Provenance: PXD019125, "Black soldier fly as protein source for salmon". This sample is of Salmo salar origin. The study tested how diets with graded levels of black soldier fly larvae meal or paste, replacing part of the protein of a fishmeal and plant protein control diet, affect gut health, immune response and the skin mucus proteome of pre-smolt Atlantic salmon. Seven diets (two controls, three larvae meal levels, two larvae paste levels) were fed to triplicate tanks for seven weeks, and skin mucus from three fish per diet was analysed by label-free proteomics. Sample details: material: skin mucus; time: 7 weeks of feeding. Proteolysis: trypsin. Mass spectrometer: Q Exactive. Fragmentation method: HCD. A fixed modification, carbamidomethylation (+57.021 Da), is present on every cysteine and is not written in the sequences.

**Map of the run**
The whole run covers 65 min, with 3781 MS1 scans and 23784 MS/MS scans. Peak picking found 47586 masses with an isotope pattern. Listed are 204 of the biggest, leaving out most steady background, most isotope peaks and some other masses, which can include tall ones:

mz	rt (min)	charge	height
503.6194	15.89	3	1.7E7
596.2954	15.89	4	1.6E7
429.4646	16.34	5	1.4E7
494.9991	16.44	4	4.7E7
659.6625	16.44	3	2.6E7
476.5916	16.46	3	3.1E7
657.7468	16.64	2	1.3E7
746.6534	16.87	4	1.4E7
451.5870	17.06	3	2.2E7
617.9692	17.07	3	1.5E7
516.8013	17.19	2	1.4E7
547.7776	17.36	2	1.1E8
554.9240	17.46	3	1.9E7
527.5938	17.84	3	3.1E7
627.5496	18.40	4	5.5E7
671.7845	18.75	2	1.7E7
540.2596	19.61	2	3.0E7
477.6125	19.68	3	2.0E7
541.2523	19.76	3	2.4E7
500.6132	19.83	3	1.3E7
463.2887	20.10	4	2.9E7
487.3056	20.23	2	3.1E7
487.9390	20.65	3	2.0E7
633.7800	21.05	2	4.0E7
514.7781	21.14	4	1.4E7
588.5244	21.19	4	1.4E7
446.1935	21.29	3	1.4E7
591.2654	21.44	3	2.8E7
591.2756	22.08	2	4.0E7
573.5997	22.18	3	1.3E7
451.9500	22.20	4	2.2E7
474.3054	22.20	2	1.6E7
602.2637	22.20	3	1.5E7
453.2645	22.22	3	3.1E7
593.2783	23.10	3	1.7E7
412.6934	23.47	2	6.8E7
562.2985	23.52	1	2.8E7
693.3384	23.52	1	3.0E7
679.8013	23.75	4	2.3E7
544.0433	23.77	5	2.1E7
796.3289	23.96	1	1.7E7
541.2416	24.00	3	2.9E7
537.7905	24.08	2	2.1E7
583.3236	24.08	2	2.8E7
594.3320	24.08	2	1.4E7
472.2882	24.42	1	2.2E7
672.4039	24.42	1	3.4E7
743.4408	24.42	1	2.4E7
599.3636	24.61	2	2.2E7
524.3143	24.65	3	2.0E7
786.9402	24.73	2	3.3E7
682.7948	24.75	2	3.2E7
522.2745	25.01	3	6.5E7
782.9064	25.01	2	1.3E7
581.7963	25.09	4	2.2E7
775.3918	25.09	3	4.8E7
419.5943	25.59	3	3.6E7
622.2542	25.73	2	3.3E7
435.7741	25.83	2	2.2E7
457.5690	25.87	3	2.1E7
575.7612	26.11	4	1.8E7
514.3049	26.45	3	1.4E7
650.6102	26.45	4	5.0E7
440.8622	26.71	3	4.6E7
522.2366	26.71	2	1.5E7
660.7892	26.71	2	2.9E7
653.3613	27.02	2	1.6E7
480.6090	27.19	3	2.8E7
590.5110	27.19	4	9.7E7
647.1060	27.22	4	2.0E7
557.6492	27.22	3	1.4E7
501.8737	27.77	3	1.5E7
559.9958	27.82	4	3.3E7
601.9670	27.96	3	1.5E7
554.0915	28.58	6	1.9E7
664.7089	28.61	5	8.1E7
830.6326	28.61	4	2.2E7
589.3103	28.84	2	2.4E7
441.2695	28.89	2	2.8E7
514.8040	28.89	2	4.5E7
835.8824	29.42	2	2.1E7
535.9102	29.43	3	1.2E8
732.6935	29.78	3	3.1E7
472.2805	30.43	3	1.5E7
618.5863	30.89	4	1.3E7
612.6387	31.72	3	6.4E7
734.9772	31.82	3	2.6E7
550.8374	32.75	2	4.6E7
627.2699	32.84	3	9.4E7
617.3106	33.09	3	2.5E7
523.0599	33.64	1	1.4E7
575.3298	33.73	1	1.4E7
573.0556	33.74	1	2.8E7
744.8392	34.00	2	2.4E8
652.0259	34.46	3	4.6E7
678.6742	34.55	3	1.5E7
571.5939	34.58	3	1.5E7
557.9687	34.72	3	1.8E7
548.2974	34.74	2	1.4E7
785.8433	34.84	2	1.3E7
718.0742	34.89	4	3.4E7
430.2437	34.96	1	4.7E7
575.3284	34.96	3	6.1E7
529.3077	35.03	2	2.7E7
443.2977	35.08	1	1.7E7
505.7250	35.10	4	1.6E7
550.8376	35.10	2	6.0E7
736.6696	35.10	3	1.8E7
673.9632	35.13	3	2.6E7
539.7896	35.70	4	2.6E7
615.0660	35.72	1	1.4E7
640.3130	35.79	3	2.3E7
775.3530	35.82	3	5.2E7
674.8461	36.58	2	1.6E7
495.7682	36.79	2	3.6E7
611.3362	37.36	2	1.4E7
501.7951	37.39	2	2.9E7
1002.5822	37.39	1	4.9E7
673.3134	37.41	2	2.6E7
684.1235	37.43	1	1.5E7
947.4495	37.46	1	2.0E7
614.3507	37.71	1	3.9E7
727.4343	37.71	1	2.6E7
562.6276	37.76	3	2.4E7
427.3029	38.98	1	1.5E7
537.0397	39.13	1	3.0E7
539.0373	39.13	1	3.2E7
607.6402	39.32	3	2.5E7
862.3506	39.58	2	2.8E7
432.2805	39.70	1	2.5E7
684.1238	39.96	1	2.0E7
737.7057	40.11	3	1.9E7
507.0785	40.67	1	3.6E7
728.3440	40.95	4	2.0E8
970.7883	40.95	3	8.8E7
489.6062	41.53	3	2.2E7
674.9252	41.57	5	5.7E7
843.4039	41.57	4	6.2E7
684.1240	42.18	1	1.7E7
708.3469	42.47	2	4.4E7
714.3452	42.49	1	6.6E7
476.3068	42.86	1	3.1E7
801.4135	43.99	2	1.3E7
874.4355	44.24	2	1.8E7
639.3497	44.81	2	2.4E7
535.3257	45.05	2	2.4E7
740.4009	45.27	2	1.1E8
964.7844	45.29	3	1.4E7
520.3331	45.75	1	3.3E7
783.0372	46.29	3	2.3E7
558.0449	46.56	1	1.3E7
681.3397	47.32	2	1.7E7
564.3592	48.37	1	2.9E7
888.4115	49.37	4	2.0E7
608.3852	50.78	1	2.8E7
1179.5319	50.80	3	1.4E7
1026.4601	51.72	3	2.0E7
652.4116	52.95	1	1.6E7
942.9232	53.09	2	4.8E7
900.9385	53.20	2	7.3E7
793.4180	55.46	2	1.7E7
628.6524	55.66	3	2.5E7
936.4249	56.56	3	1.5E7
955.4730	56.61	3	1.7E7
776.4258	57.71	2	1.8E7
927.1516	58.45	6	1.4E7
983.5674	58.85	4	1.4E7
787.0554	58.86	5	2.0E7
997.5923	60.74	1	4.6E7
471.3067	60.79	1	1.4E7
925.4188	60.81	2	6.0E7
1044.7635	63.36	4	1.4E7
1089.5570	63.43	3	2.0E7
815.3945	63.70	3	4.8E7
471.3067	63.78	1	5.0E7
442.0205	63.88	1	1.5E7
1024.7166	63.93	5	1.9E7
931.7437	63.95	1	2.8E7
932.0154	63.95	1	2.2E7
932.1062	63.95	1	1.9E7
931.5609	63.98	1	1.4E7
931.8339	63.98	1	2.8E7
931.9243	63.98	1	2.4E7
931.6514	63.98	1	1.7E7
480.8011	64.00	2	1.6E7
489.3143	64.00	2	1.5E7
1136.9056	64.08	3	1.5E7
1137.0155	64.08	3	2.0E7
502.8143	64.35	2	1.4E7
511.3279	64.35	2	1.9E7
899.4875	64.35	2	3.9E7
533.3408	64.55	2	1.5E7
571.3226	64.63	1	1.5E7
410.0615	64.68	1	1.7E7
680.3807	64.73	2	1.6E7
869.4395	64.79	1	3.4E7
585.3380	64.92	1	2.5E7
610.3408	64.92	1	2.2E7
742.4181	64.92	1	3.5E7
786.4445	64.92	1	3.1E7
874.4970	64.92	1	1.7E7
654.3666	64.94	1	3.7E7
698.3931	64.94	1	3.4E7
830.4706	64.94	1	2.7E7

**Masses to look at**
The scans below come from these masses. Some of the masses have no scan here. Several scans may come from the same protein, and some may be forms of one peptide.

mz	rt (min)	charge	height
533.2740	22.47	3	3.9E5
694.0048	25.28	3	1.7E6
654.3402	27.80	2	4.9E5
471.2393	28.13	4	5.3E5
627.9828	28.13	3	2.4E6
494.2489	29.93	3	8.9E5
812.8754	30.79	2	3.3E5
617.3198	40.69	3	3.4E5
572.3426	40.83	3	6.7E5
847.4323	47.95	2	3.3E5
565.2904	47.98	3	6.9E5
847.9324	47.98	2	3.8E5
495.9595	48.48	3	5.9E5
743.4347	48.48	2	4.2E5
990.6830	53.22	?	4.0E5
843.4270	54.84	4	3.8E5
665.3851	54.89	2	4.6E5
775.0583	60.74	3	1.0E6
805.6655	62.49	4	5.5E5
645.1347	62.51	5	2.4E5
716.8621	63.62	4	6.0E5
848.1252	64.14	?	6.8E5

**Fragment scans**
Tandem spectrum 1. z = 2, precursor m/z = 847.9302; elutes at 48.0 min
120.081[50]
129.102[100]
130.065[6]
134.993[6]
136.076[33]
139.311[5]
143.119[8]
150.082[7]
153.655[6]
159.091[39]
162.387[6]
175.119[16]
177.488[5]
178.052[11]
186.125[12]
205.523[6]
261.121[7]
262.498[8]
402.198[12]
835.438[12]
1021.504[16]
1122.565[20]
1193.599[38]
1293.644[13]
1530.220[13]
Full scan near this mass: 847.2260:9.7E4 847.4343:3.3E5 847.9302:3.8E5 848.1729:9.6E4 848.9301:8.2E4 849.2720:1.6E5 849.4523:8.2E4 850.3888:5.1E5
Assigned peaks: 175.12 -> y1 | 835.44 -> y7 | 1021.50 -> y8 | 1122.57 -> y9 | 1193.60 -> y10 | 186.13 -> b2 | 402.20 -> b4 | 159.09 -> Imm-W
Ranking:
  KGTDVATWISIMSER isolated at M+1: 0.99

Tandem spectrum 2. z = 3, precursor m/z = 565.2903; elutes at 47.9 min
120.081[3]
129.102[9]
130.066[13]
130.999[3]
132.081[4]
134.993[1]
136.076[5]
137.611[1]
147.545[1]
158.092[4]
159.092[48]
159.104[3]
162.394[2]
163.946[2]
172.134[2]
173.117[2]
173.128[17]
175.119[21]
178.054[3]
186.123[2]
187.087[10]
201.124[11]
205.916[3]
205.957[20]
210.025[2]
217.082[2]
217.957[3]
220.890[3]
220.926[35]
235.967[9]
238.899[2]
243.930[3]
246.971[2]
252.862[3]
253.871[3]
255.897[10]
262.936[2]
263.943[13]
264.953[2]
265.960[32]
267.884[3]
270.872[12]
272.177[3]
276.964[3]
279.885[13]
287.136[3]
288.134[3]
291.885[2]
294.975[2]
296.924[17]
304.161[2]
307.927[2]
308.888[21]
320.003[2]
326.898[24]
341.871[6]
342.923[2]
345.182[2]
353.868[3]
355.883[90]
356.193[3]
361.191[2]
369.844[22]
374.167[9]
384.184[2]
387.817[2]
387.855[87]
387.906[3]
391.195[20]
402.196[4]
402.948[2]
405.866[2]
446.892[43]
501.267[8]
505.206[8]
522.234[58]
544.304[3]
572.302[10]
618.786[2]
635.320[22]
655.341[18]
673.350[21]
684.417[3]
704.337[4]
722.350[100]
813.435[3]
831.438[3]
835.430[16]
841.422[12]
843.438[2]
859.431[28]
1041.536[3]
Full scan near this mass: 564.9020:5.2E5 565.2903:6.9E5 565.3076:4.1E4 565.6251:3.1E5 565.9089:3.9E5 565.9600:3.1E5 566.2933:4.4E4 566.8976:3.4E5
Assigned peaks: 175.12 -> y1 | 304.16 -> y2 | 391.20 -> y3 | 522.23 -> y4 | 635.32 -> y5 | 722.35 -> y6 | 835.43 -> y7 | 186.12 -> b2 | 402.20 -> b4 | 501.27 -> b5 | 572.30 -> b6 | 673.35 -> b7 | 859.43 -> b8 | 158.09 -> y1-NH3 | 287.14 -> y2-NH3 | 374.17 -> y3-NH3 | 505.21 -> y4-NH3 | 384.18 -> b4-H2O | 655.34 -> b7-H2O | 841.42 -> b8-H2O | 1041.54 -> b10-H2O | 544.30 -> a6 | 831.44 -> a8 | 173.13 -> int(IS-CO) | 201.12 -> int(IS) | 217.08 -> int(TD) | 288.13 -> int(TW) | 159.09 -> Imm-W
Ranking:
  KGTDVATWISIMSER: 0.99

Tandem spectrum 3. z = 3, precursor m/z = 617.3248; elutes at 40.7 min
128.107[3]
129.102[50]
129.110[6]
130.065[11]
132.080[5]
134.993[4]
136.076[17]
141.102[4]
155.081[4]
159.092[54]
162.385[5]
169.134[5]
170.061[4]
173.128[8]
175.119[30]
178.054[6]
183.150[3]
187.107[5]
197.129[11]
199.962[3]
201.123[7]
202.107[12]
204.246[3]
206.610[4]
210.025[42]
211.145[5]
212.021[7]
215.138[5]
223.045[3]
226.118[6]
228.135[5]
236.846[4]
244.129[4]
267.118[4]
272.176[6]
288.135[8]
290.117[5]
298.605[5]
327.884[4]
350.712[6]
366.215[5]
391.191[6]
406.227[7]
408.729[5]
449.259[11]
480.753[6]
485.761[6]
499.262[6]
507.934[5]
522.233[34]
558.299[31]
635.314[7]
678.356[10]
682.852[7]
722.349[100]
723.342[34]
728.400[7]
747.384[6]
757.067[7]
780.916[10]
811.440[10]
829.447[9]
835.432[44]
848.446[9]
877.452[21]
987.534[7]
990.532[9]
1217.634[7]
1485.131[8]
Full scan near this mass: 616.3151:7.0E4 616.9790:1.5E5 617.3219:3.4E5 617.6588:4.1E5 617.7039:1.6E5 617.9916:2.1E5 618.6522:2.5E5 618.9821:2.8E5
Relative to scan 2, this peptide measures about 156.10 Da heavier. Shared peaks include that scan's y1, y3, y4, y5, y6 and y7. Moved by the same mass: that scan's b4 to 558.30 (b5 here), b6 to 728.40 (b7 here), b7 to 829.45 (b8 here).
Assigned peaks: 175.12 -> y1 | 391.19 -> y3 | 522.23 -> y4 | 635.31 -> y5 | 722.35 -> y6 | 835.43 -> y7 | 558.30 -> b5 | 728.40 -> b7 | 829.45 -> b8 | 811.44 -> b8-H2O | 406.23 -> b8-H2O++ | 499.26 -> b9-H2O++ | 173.13 -> int(IS-CO) | 201.12 -> int(IS) | 288.14 -> int(TW) | 159.09 -> Imm-W
Ranking:
  RKGTDVATWISIMSER: 0.99

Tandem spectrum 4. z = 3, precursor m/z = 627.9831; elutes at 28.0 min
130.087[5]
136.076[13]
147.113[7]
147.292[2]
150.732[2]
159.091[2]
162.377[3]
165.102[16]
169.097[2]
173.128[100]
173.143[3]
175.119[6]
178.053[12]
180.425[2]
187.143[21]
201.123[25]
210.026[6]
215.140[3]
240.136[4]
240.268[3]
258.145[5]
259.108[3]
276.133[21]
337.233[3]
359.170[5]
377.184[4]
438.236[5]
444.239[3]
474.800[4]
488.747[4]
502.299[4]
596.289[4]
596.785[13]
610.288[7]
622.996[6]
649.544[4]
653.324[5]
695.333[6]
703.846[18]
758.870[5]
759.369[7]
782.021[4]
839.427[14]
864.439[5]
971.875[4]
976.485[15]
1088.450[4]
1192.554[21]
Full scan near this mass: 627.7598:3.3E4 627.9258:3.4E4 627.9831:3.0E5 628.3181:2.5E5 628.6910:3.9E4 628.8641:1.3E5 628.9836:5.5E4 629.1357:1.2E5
Assigned peaks: 147.11 -> y1 | 438.24 -> y3 | 610.29 -> y5 | 839.43 -> y7 | 976.49 -> y8 | 488.75 -> y8++ | 1192.55 -> y10 | 596.79 -> y10++ | 653.32 -> y11++ | 703.85 -> y12++ | 201.12 -> b2 | 130.09 -> y1-NH3 | 258.15 -> y2-NH3 | 695.33 -> y12-NH3++ | 758.87 -> y13-H2O++ | 759.37 -> y13-NH3++ | 173.13 -> a2 | 187.14 -> int(TI-CO) | 215.14 -> int(TI) | 276.13 -> int(FQ) | 359.17 -> int(FQT-H2O) | 377.18 -> int(FQT) | 136.08 -> Imm-Y
Ranking:
  SLFQTISEHTKGDYQK: 0.99

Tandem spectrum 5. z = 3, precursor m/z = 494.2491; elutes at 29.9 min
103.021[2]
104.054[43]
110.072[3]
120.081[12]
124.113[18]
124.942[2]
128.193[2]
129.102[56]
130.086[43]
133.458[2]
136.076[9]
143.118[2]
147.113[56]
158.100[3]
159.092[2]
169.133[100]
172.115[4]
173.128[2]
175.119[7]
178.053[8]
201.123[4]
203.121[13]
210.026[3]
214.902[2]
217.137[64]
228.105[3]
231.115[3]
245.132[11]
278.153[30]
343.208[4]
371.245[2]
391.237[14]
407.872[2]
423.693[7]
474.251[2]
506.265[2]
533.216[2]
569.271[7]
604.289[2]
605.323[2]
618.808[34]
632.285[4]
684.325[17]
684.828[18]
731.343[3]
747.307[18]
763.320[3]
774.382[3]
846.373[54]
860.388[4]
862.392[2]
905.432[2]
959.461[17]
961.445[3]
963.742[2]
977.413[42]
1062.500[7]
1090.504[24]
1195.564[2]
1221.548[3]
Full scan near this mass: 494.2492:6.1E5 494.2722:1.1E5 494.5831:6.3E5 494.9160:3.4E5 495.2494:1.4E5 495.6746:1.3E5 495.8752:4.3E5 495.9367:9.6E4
Assigned peaks: 147.11 -> y1 | 278.15 -> y2 | 391.24 -> y3 | 506.27 -> y4 | 569.27 -> y9++ | 618.81 -> y10++ | 684.33 -> y11++ | 245.13 -> b2 | 1090.50 -> b9 | 129.10 -> y1-H2O | 130.09 -> y1-NH3 | 217.14 -> a2 | 1062.50 -> a9 | 203.12 -> int(MV-CO) | 231.12 -> int(MV) | 343.21 -> int(VSR) | 474.25 -> int(MVSR) | 533.22 -> int(SRCE) | 104.05 -> Imm-M | 684.83 -> y11++ iso1
Ranking:
  IMVSRCEVDLMK: 0.99

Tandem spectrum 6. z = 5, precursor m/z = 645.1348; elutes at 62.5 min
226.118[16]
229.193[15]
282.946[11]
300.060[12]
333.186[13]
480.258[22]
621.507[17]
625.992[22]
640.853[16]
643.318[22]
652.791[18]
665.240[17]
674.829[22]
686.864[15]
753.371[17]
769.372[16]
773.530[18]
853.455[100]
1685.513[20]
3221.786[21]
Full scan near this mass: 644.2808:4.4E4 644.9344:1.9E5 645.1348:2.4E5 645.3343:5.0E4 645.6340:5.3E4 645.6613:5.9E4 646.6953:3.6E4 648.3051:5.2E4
Assigned peaks: 333.19 -> y3 | 480.26 -> y4 | 643.32 -> y5 | 853.46 -> y7 | 753.37 -> b7-H2O
Ranking:
  EVKGDLEKSFLTLVECFENKPLYFASR isolated at M+2: 0.60

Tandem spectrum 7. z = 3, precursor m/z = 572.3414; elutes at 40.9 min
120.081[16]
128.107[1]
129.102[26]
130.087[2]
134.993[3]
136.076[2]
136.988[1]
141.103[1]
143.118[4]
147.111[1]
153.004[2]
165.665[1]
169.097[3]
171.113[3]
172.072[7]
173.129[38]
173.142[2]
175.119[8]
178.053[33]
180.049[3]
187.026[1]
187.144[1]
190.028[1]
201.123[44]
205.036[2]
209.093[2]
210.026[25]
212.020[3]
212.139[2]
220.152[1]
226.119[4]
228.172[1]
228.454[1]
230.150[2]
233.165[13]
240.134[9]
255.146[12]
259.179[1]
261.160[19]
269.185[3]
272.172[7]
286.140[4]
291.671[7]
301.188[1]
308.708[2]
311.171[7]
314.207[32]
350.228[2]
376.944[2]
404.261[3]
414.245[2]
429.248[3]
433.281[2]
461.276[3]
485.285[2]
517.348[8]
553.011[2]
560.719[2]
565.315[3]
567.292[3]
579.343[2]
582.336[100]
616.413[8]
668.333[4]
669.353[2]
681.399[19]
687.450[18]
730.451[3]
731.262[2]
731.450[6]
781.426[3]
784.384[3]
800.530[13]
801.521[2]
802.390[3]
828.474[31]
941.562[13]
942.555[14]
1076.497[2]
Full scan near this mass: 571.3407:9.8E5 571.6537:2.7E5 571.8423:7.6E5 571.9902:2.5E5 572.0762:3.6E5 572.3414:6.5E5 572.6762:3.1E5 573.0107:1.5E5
Assigned peaks: 175.12 -> y1 | 404.26 -> y3 | 517.35 -> y4 | 259.18 -> y4++ | 616.41 -> y5 | 308.71 -> y5++ | 687.45 -> y6 | 800.53 -> y7 | 230.15 -> b2 | 802.39 -> b8 | 212.14 -> b2-H2O | 784.38 -> b8-H2O
Ranking:
  TKGVDEATIIAVLTKR: 0.90

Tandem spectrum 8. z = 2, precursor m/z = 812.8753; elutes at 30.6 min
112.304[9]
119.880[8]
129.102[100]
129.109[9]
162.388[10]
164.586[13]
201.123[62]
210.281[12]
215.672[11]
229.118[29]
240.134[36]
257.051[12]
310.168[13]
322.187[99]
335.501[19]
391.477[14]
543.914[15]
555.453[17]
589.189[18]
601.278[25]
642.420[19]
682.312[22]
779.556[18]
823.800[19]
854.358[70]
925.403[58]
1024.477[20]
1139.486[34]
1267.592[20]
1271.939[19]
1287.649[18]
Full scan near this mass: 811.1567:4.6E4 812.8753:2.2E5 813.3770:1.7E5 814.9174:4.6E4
Assigned peaks: 322.19 -> y2 | 682.31 -> y6 | 854.36 -> y8 | 925.40 -> y9 | 1024.48 -> y10 | 1139.49 -> y11 | 1267.59 -> y12 | 229.12 -> b2 | 601.28 -> b5 | 201.12 -> a2
Ranking:
  DLEKDVAGDTSGDFR: 0.99

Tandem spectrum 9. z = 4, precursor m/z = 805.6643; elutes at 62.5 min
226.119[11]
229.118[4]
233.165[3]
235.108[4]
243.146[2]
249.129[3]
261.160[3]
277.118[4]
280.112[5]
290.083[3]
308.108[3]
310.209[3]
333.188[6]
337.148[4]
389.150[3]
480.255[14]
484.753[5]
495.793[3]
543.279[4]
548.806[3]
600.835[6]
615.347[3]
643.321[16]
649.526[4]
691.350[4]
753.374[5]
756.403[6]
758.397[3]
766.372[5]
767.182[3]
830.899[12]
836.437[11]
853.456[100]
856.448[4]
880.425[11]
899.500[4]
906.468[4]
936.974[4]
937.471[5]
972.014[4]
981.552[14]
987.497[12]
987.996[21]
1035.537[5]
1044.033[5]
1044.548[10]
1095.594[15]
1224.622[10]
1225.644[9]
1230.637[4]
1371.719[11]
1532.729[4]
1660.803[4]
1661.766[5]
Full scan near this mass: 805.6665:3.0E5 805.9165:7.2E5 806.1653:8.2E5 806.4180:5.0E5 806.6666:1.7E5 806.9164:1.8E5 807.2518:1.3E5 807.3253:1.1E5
Assigned peaks: 333.19 -> y3 | 480.26 -> y4 | 643.32 -> y5 | 756.40 -> y6 | 853.46 -> y7 | 981.55 -> y8 | 1095.59 -> y9 | 1224.62 -> y10 | 1371.72 -> y11 | 766.37 -> y12++ | 1660.80 -> y13 | 830.90 -> y13++ | 880.43 -> y14++ | 936.97 -> y15++ | 987.50 -> y16++ | 1044.03 -> y17++ | 229.12 -> b2 | 836.44 -> y7-NH3 | 1035.54 -> y17-NH3++ | 753.37 -> b7-H2O | 484.75 -> b9-H2O++ | 233.17 -> int(FL-CO) | 235.11 -> int(SF) | 243.15 -> int(NK) | 261.16 -> int(FL) | 277.12 -> int(FE) | 280.11 -> int(CF-CO) | 290.08 -> int(EC) | 308.11 -> int(CF) | 389.15 -> int(VEC) | 937.47 -> y15++ iso1 | 988.00 -> y16++ iso1
Ranking:
  EVKGDLEKSFLTLVECFENKPLYFASR: 0.99

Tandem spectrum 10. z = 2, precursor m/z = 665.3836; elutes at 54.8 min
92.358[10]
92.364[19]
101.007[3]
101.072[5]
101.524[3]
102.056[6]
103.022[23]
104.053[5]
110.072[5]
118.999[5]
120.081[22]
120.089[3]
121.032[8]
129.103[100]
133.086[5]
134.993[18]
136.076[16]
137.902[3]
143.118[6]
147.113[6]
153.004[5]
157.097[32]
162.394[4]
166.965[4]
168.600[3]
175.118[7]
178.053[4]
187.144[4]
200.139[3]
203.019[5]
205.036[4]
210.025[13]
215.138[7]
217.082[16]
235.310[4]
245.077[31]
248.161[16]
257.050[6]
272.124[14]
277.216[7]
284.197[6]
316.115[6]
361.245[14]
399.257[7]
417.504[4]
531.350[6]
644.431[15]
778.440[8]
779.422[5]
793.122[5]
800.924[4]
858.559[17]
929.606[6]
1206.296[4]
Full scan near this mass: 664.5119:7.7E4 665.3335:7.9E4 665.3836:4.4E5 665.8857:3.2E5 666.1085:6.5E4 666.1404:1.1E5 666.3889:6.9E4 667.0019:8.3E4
Assigned peaks: 147.11 -> y1 | 248.16 -> y2 | 361.25 -> y3 | 531.35 -> y5 | 644.43 -> y6 | 858.56 -> y8 | 929.61 -> y9 | 157.10 -> b2 | 272.12 -> b3 | 129.10 -> a2 | 187.14 -> int(TI-CO) | 215.14 -> int(TI) | 217.08 -> int(DE-CO) | 245.08 -> int(DE) | 284.20 -> int(IAV) | 316.12 -> int(DEA) | 399.26 -> int(ATII) | 102.06 -> Imm-E
Ranking:
  GVDEATIIAVLTK: 0.99

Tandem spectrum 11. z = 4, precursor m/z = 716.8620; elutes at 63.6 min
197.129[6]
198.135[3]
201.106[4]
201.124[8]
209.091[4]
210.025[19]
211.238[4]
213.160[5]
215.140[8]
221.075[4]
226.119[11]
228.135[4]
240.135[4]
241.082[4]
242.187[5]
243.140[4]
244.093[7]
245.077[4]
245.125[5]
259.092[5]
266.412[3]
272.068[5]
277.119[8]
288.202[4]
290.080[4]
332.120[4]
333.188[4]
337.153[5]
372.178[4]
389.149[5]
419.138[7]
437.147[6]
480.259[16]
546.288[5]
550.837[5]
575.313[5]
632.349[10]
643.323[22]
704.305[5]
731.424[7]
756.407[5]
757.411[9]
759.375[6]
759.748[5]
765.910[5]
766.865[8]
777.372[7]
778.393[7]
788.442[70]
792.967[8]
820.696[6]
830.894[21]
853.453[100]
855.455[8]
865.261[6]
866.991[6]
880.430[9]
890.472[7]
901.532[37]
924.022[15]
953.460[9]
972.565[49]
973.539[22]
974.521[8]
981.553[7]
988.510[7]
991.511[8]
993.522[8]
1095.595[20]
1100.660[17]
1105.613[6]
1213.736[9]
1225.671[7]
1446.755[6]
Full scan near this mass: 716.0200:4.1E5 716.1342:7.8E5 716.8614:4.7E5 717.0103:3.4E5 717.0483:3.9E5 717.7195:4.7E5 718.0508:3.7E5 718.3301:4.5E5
Assigned peaks: 333.19 -> y3 | 480.26 -> y4 | 643.32 -> y5 | 756.41 -> y6 | 853.45 -> y7 | 981.55 -> y8 | 1095.60 -> y9 | 830.89 -> y13++ | 880.43 -> y14++ | 777.37 -> b7 | 890.47 -> b8 | 991.51 -> b9 | 245.13 -> y2-NH3 | 759.38 -> b7-H2O | 389.15 -> int(VEC) | 419.14 -> int(ECF-H2O) | 437.15 -> int(ECF) | 757.41 -> y6 iso1
Ranking:
  GDLEKSFLTLVECFENKPLYFASR isolated at M+1: 0.99

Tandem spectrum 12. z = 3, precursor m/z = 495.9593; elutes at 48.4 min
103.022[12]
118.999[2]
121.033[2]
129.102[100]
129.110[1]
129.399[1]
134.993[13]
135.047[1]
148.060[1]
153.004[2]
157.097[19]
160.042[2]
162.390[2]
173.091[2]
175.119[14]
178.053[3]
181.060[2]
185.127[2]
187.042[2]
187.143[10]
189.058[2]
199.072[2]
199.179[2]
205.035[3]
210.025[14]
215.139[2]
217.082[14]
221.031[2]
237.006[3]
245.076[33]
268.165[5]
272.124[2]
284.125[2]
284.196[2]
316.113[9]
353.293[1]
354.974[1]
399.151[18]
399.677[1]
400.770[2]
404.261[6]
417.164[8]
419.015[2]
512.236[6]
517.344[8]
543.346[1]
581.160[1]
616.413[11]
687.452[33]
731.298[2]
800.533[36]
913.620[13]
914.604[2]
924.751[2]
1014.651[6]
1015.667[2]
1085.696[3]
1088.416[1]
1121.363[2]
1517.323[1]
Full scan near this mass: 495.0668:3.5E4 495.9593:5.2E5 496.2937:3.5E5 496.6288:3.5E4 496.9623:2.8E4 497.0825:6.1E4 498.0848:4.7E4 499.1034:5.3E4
Compared with scan 10, this peptide measures about 156.10 Da heavier. Recurring here: scan 10's b2 and b3. Shifted by that mass: scan 10's y2 to 404.26 (y3 here), y3 to 517.34 (y4 here), y5 to 687.45 (y6 here), y6 to 800.53 (y7 here), y9 to 1085.70 (y10 here).
Assigned peaks: 175.12 -> y1 | 404.26 -> y3 | 517.34 -> y4 | 616.41 -> y5 | 687.45 -> y6 | 800.53 -> y7 | 400.77 -> y7++ | 913.62 -> y8 | 1085.70 -> y10 | 157.10 -> b2 | 272.12 -> b3 | 129.10 -> a2 | 173.09 -> int(AT) | 185.13 -> int(IA) | 187.14 -> int(TI-CO) | 215.14 -> int(TI) | 217.08 -> int(DE-CO) | 245.08 -> int(DE) | 284.20 -> int(IAV) | 316.11 -> int(DEA) | 417.16 -> int(DEAT)
Ranking:
  GVDEATIIAVLTKR: 0.99

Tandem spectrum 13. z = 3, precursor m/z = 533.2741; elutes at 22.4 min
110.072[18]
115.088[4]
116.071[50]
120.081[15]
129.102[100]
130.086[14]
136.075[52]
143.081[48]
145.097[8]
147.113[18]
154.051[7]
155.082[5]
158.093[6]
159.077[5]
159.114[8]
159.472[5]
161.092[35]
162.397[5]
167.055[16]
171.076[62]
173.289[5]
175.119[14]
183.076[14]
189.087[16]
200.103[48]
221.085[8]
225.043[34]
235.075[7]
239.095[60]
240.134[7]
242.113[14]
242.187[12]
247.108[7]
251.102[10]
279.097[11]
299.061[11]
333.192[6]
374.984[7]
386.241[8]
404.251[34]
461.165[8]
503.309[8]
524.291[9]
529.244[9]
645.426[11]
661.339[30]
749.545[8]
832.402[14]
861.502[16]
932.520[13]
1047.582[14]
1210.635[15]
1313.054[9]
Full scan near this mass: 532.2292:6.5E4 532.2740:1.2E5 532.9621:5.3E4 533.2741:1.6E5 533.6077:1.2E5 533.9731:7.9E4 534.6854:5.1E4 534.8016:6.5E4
Assigned peaks: 147.11 -> y1 | 404.25 -> y4 | 645.43 -> y6 | 861.50 -> y8 | 1047.58 -> y10 | 524.29 -> y10++ | 1210.64 -> y11 | 189.09 -> b2 | 129.10 -> y1-H2O | 130.09 -> y1-NH3 | 242.19 -> y2-H2O | 386.24 -> y4-H2O | 661.34 -> y12-NH3++ | 171.08 -> b2-H2O | 242.11 -> b3-H2O | 161.09 -> a2 | 136.08 -> Imm-Y
Ranking:
  STAQYDASEIKGSIK: 0.99

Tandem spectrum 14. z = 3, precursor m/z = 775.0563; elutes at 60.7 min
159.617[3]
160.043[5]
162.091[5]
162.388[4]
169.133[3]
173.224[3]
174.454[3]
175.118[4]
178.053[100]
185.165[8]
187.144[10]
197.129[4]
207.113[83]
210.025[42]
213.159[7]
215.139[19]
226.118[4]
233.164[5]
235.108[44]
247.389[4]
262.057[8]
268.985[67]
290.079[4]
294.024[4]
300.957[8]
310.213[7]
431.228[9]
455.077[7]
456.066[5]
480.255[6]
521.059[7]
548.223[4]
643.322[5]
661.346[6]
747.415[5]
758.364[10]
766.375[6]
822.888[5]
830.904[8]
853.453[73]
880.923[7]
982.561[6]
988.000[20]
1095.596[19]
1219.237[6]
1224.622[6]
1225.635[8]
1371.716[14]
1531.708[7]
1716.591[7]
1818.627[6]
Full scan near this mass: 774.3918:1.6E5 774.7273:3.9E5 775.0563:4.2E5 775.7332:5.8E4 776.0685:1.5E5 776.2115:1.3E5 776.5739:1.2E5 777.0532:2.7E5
Assigned peaks: 175.12 -> y1 | 480.26 -> y4 | 643.32 -> y5 | 853.45 -> y7 | 1095.60 -> y9 | 1224.62 -> y10 | 1371.72 -> y11 | 1531.71 -> y12 | 766.38 -> y12++ | 830.90 -> y13++ | 235.11 -> b2 | 431.23 -> b4-H2O | 207.11 -> a2 | 1225.64 -> y10 iso1
Ranking:
  SFLTLVECFENKPLYFASR isolated at M+2: 0.85

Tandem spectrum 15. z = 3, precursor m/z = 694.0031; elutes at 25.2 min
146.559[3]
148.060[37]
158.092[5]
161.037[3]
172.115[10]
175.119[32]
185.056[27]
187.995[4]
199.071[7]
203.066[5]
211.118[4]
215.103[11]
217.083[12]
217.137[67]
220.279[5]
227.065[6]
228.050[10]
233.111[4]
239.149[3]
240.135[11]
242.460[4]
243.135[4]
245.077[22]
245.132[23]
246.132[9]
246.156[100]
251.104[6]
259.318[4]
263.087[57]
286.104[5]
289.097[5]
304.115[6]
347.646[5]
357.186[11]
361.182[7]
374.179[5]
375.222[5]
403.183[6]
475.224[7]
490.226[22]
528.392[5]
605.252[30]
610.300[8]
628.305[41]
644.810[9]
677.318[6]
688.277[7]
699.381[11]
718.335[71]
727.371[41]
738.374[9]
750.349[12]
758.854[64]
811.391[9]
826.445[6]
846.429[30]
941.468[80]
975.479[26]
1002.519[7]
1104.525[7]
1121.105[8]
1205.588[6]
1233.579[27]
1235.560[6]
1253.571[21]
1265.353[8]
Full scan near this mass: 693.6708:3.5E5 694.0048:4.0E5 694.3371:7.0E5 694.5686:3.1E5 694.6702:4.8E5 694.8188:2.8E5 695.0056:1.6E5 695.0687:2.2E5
Assigned peaks: 175.12 -> y1 | 246.16 -> y2 | 361.18 -> y3 | 490.23 -> y4 | 605.25 -> y5 | 718.34 -> y6 | 846.43 -> y7 | 975.48 -> y8 | 1253.57 -> y10 | 357.19 -> b3 | 628.31 -> b6 | 727.37 -> b7 | 826.45 -> b8 | 941.47 -> b9 | 1104.53 -> b10 | 1233.58 -> b11 | 158.09 -> y1-NH3 | 1235.56 -> y10-H2O | 211.12 -> b2-NH3 | 610.30 -> b6-H2O | 699.38 -> a7 | 215.10 -> int(VD) | 217.08 -> int(DE-CO) | 227.07 -> int(DE-H2O) | 245.08 -> int(DE)
Ranking:
  RAEPSSVVDYEKIDEDAR isolated at M+1: 0.99

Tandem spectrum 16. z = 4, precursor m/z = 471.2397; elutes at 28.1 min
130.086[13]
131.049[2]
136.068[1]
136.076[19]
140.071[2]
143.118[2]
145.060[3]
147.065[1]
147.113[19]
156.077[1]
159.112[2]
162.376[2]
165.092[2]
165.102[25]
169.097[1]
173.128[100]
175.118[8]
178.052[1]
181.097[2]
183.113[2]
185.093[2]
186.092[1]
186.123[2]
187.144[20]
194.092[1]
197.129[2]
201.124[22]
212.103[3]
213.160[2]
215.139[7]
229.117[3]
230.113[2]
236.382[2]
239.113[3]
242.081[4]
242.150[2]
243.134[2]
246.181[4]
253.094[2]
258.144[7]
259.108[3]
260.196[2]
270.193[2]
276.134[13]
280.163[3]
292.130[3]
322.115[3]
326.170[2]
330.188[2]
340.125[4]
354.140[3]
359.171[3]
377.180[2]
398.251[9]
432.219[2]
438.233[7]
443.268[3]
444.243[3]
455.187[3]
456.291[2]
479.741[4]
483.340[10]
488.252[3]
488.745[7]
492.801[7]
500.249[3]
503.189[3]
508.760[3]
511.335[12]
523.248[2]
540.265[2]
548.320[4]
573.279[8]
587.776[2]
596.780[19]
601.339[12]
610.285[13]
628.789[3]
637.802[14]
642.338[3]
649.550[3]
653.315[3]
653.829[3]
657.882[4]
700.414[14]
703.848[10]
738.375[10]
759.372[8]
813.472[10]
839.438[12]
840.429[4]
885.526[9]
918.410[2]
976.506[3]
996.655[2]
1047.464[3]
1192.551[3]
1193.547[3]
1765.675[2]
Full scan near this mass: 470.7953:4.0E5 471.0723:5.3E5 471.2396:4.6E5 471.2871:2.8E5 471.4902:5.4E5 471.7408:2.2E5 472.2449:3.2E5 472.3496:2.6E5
The same neutral mass as scan 4, at another charge and at about the same time. The peaks in common include that scan's y3, y5, y7, y8++, y10, y10++, y11++ and y12++.
Assigned peaks: 147.11 -> y1 | 438.23 -> y3 | 610.29 -> y5 | 738.38 -> y6 | 839.44 -> y7 | 488.75 -> y8++ | 326.17 -> y8+++ | 1192.55 -> y10 | 596.78 -> y10++ | 653.32 -> y11++ | 703.85 -> y12++ | 201.12 -> b2 | 130.09 -> y1-NH3 | 258.14 -> y2-NH3 | 479.74 -> y8-H2O++ | 587.78 -> y10-H2O++ | 759.37 -> y13-NH3++ | 183.11 -> b2-H2O | 173.13 -> a2 | 186.12 -> int(KG) | 187.14 -> int(TI-CO) | 197.13 -> int(TI-H2O) | 212.10 -> int(QT-H2O) | 215.14 -> int(TI) | 230.11 -> int(QT) | 239.11 -> int(HT) | 276.13 -> int(FQ) | 292.13 -> int(YQ) | 354.14 -> int(SEH) | 359.17 -> int(FQT-H2O) | 377.18 -> int(FQT) | 455.19 -> int(SEHT) | 136.08 -> Imm-Y | 1193.55 -> y10 iso1
Ranking:
  SLFQTISEHTKGDYQK: 0.99

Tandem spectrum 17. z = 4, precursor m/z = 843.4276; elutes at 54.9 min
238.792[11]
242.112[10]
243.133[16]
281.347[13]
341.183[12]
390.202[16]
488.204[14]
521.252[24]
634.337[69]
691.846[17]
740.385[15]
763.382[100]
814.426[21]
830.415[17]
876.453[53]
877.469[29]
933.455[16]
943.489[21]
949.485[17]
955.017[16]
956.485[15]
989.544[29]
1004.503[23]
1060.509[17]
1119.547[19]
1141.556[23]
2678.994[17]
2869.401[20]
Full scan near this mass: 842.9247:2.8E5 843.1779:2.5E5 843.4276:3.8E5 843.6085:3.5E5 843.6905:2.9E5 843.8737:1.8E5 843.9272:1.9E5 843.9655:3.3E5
Assigned peaks: 521.25 -> y4 | 634.34 -> y5 | 763.38 -> y6 | 876.45 -> y7 | 989.54 -> y8 | 242.11 -> b3-H2O | 243.13 -> int(EI)
Ranking:
  STAQYDASEIKGSIKGLGTDEEVLIEIVCSR isolated at M+2: 0.55

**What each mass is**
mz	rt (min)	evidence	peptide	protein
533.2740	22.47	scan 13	STAQYDASEIKGSIK	Annexin (A0ABM3CDB3)
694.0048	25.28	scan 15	RAEPSSVVDYEKIDEDAR isolated at M+1	Annexin (A0ABM3CDB3)
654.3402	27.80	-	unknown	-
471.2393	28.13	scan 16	SLFQTISEHTKGDYQK	Annexin (A0ABM3CDB3)
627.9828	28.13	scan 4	SLFQTISEHTKGDYQK	Annexin (A0ABM3CDB3)
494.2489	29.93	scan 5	IMVSRCEVDLMK	Annexin (A0ABM3CDB3)
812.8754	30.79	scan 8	DLEKDVAGDTSGDFR	Annexin (A0ABM3CDB3)
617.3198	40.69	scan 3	RKGTDVATWISIMSER	Annexin (A0ABM3CDB3)
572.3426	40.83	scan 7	TKGVDEATIIAVLTKR	Annexin (A0ABM3CDB3)
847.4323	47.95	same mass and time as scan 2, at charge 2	KGTDVATWISIMSER	Annexin (A0ABM3CDB3)
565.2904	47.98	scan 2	KGTDVATWISIMSER	Annexin (A0ABM3CDB3)
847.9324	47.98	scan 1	KGTDVATWISIMSER isolated at M+1	Annexin (A0ABM3CDB3)
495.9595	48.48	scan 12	GVDEATIIAVLTKR	Annexin (A0ABM3CDB3)
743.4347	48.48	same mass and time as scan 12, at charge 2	GVDEATIIAVLTKR	Annexin (A0ABM3CDB3)
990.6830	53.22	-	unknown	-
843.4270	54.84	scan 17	STAQYDASEIKGSIKGLGTDEEVLIEIVCSR isolated at M+2 (uncertain)	Annexin (A0ABM3CDB3), if the peptide is right
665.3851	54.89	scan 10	GVDEATIIAVLTK	Annexin (A0ABM3CDB3)
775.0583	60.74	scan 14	SFLTLVECFENKPLYFASR isolated at M+2	Annexin (A0ABM3CDB3)
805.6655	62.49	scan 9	EVKGDLEKSFLTLVECFENKPLYFASR	Annexin (A0ABM3CDB3)
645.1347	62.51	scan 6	EVKGDLEKSFLTLVECFENKPLYFASR isolated at M+2 (uncertain)	Annexin (A0ABM3CDB3), if the peptide is right
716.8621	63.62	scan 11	GDLEKSFLTLVECFENKPLYFASR isolated at M+1	Annexin (A0ABM3CDB3)
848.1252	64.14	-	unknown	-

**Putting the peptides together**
- Scans 1, 2, 3, 4, 5, 7, 8, 9, 10, 11, 12, 13, 14, 15 and 16: 13 peptides of Annexin (LOC106561857, A0ABM3CDB3). These scans cover residues 81-96, 138-152, 187-201, 212-229, 238-253, 280-306, 324-335 and 347-362 of its 372 residues. Scans 6 and 17 may belong here too.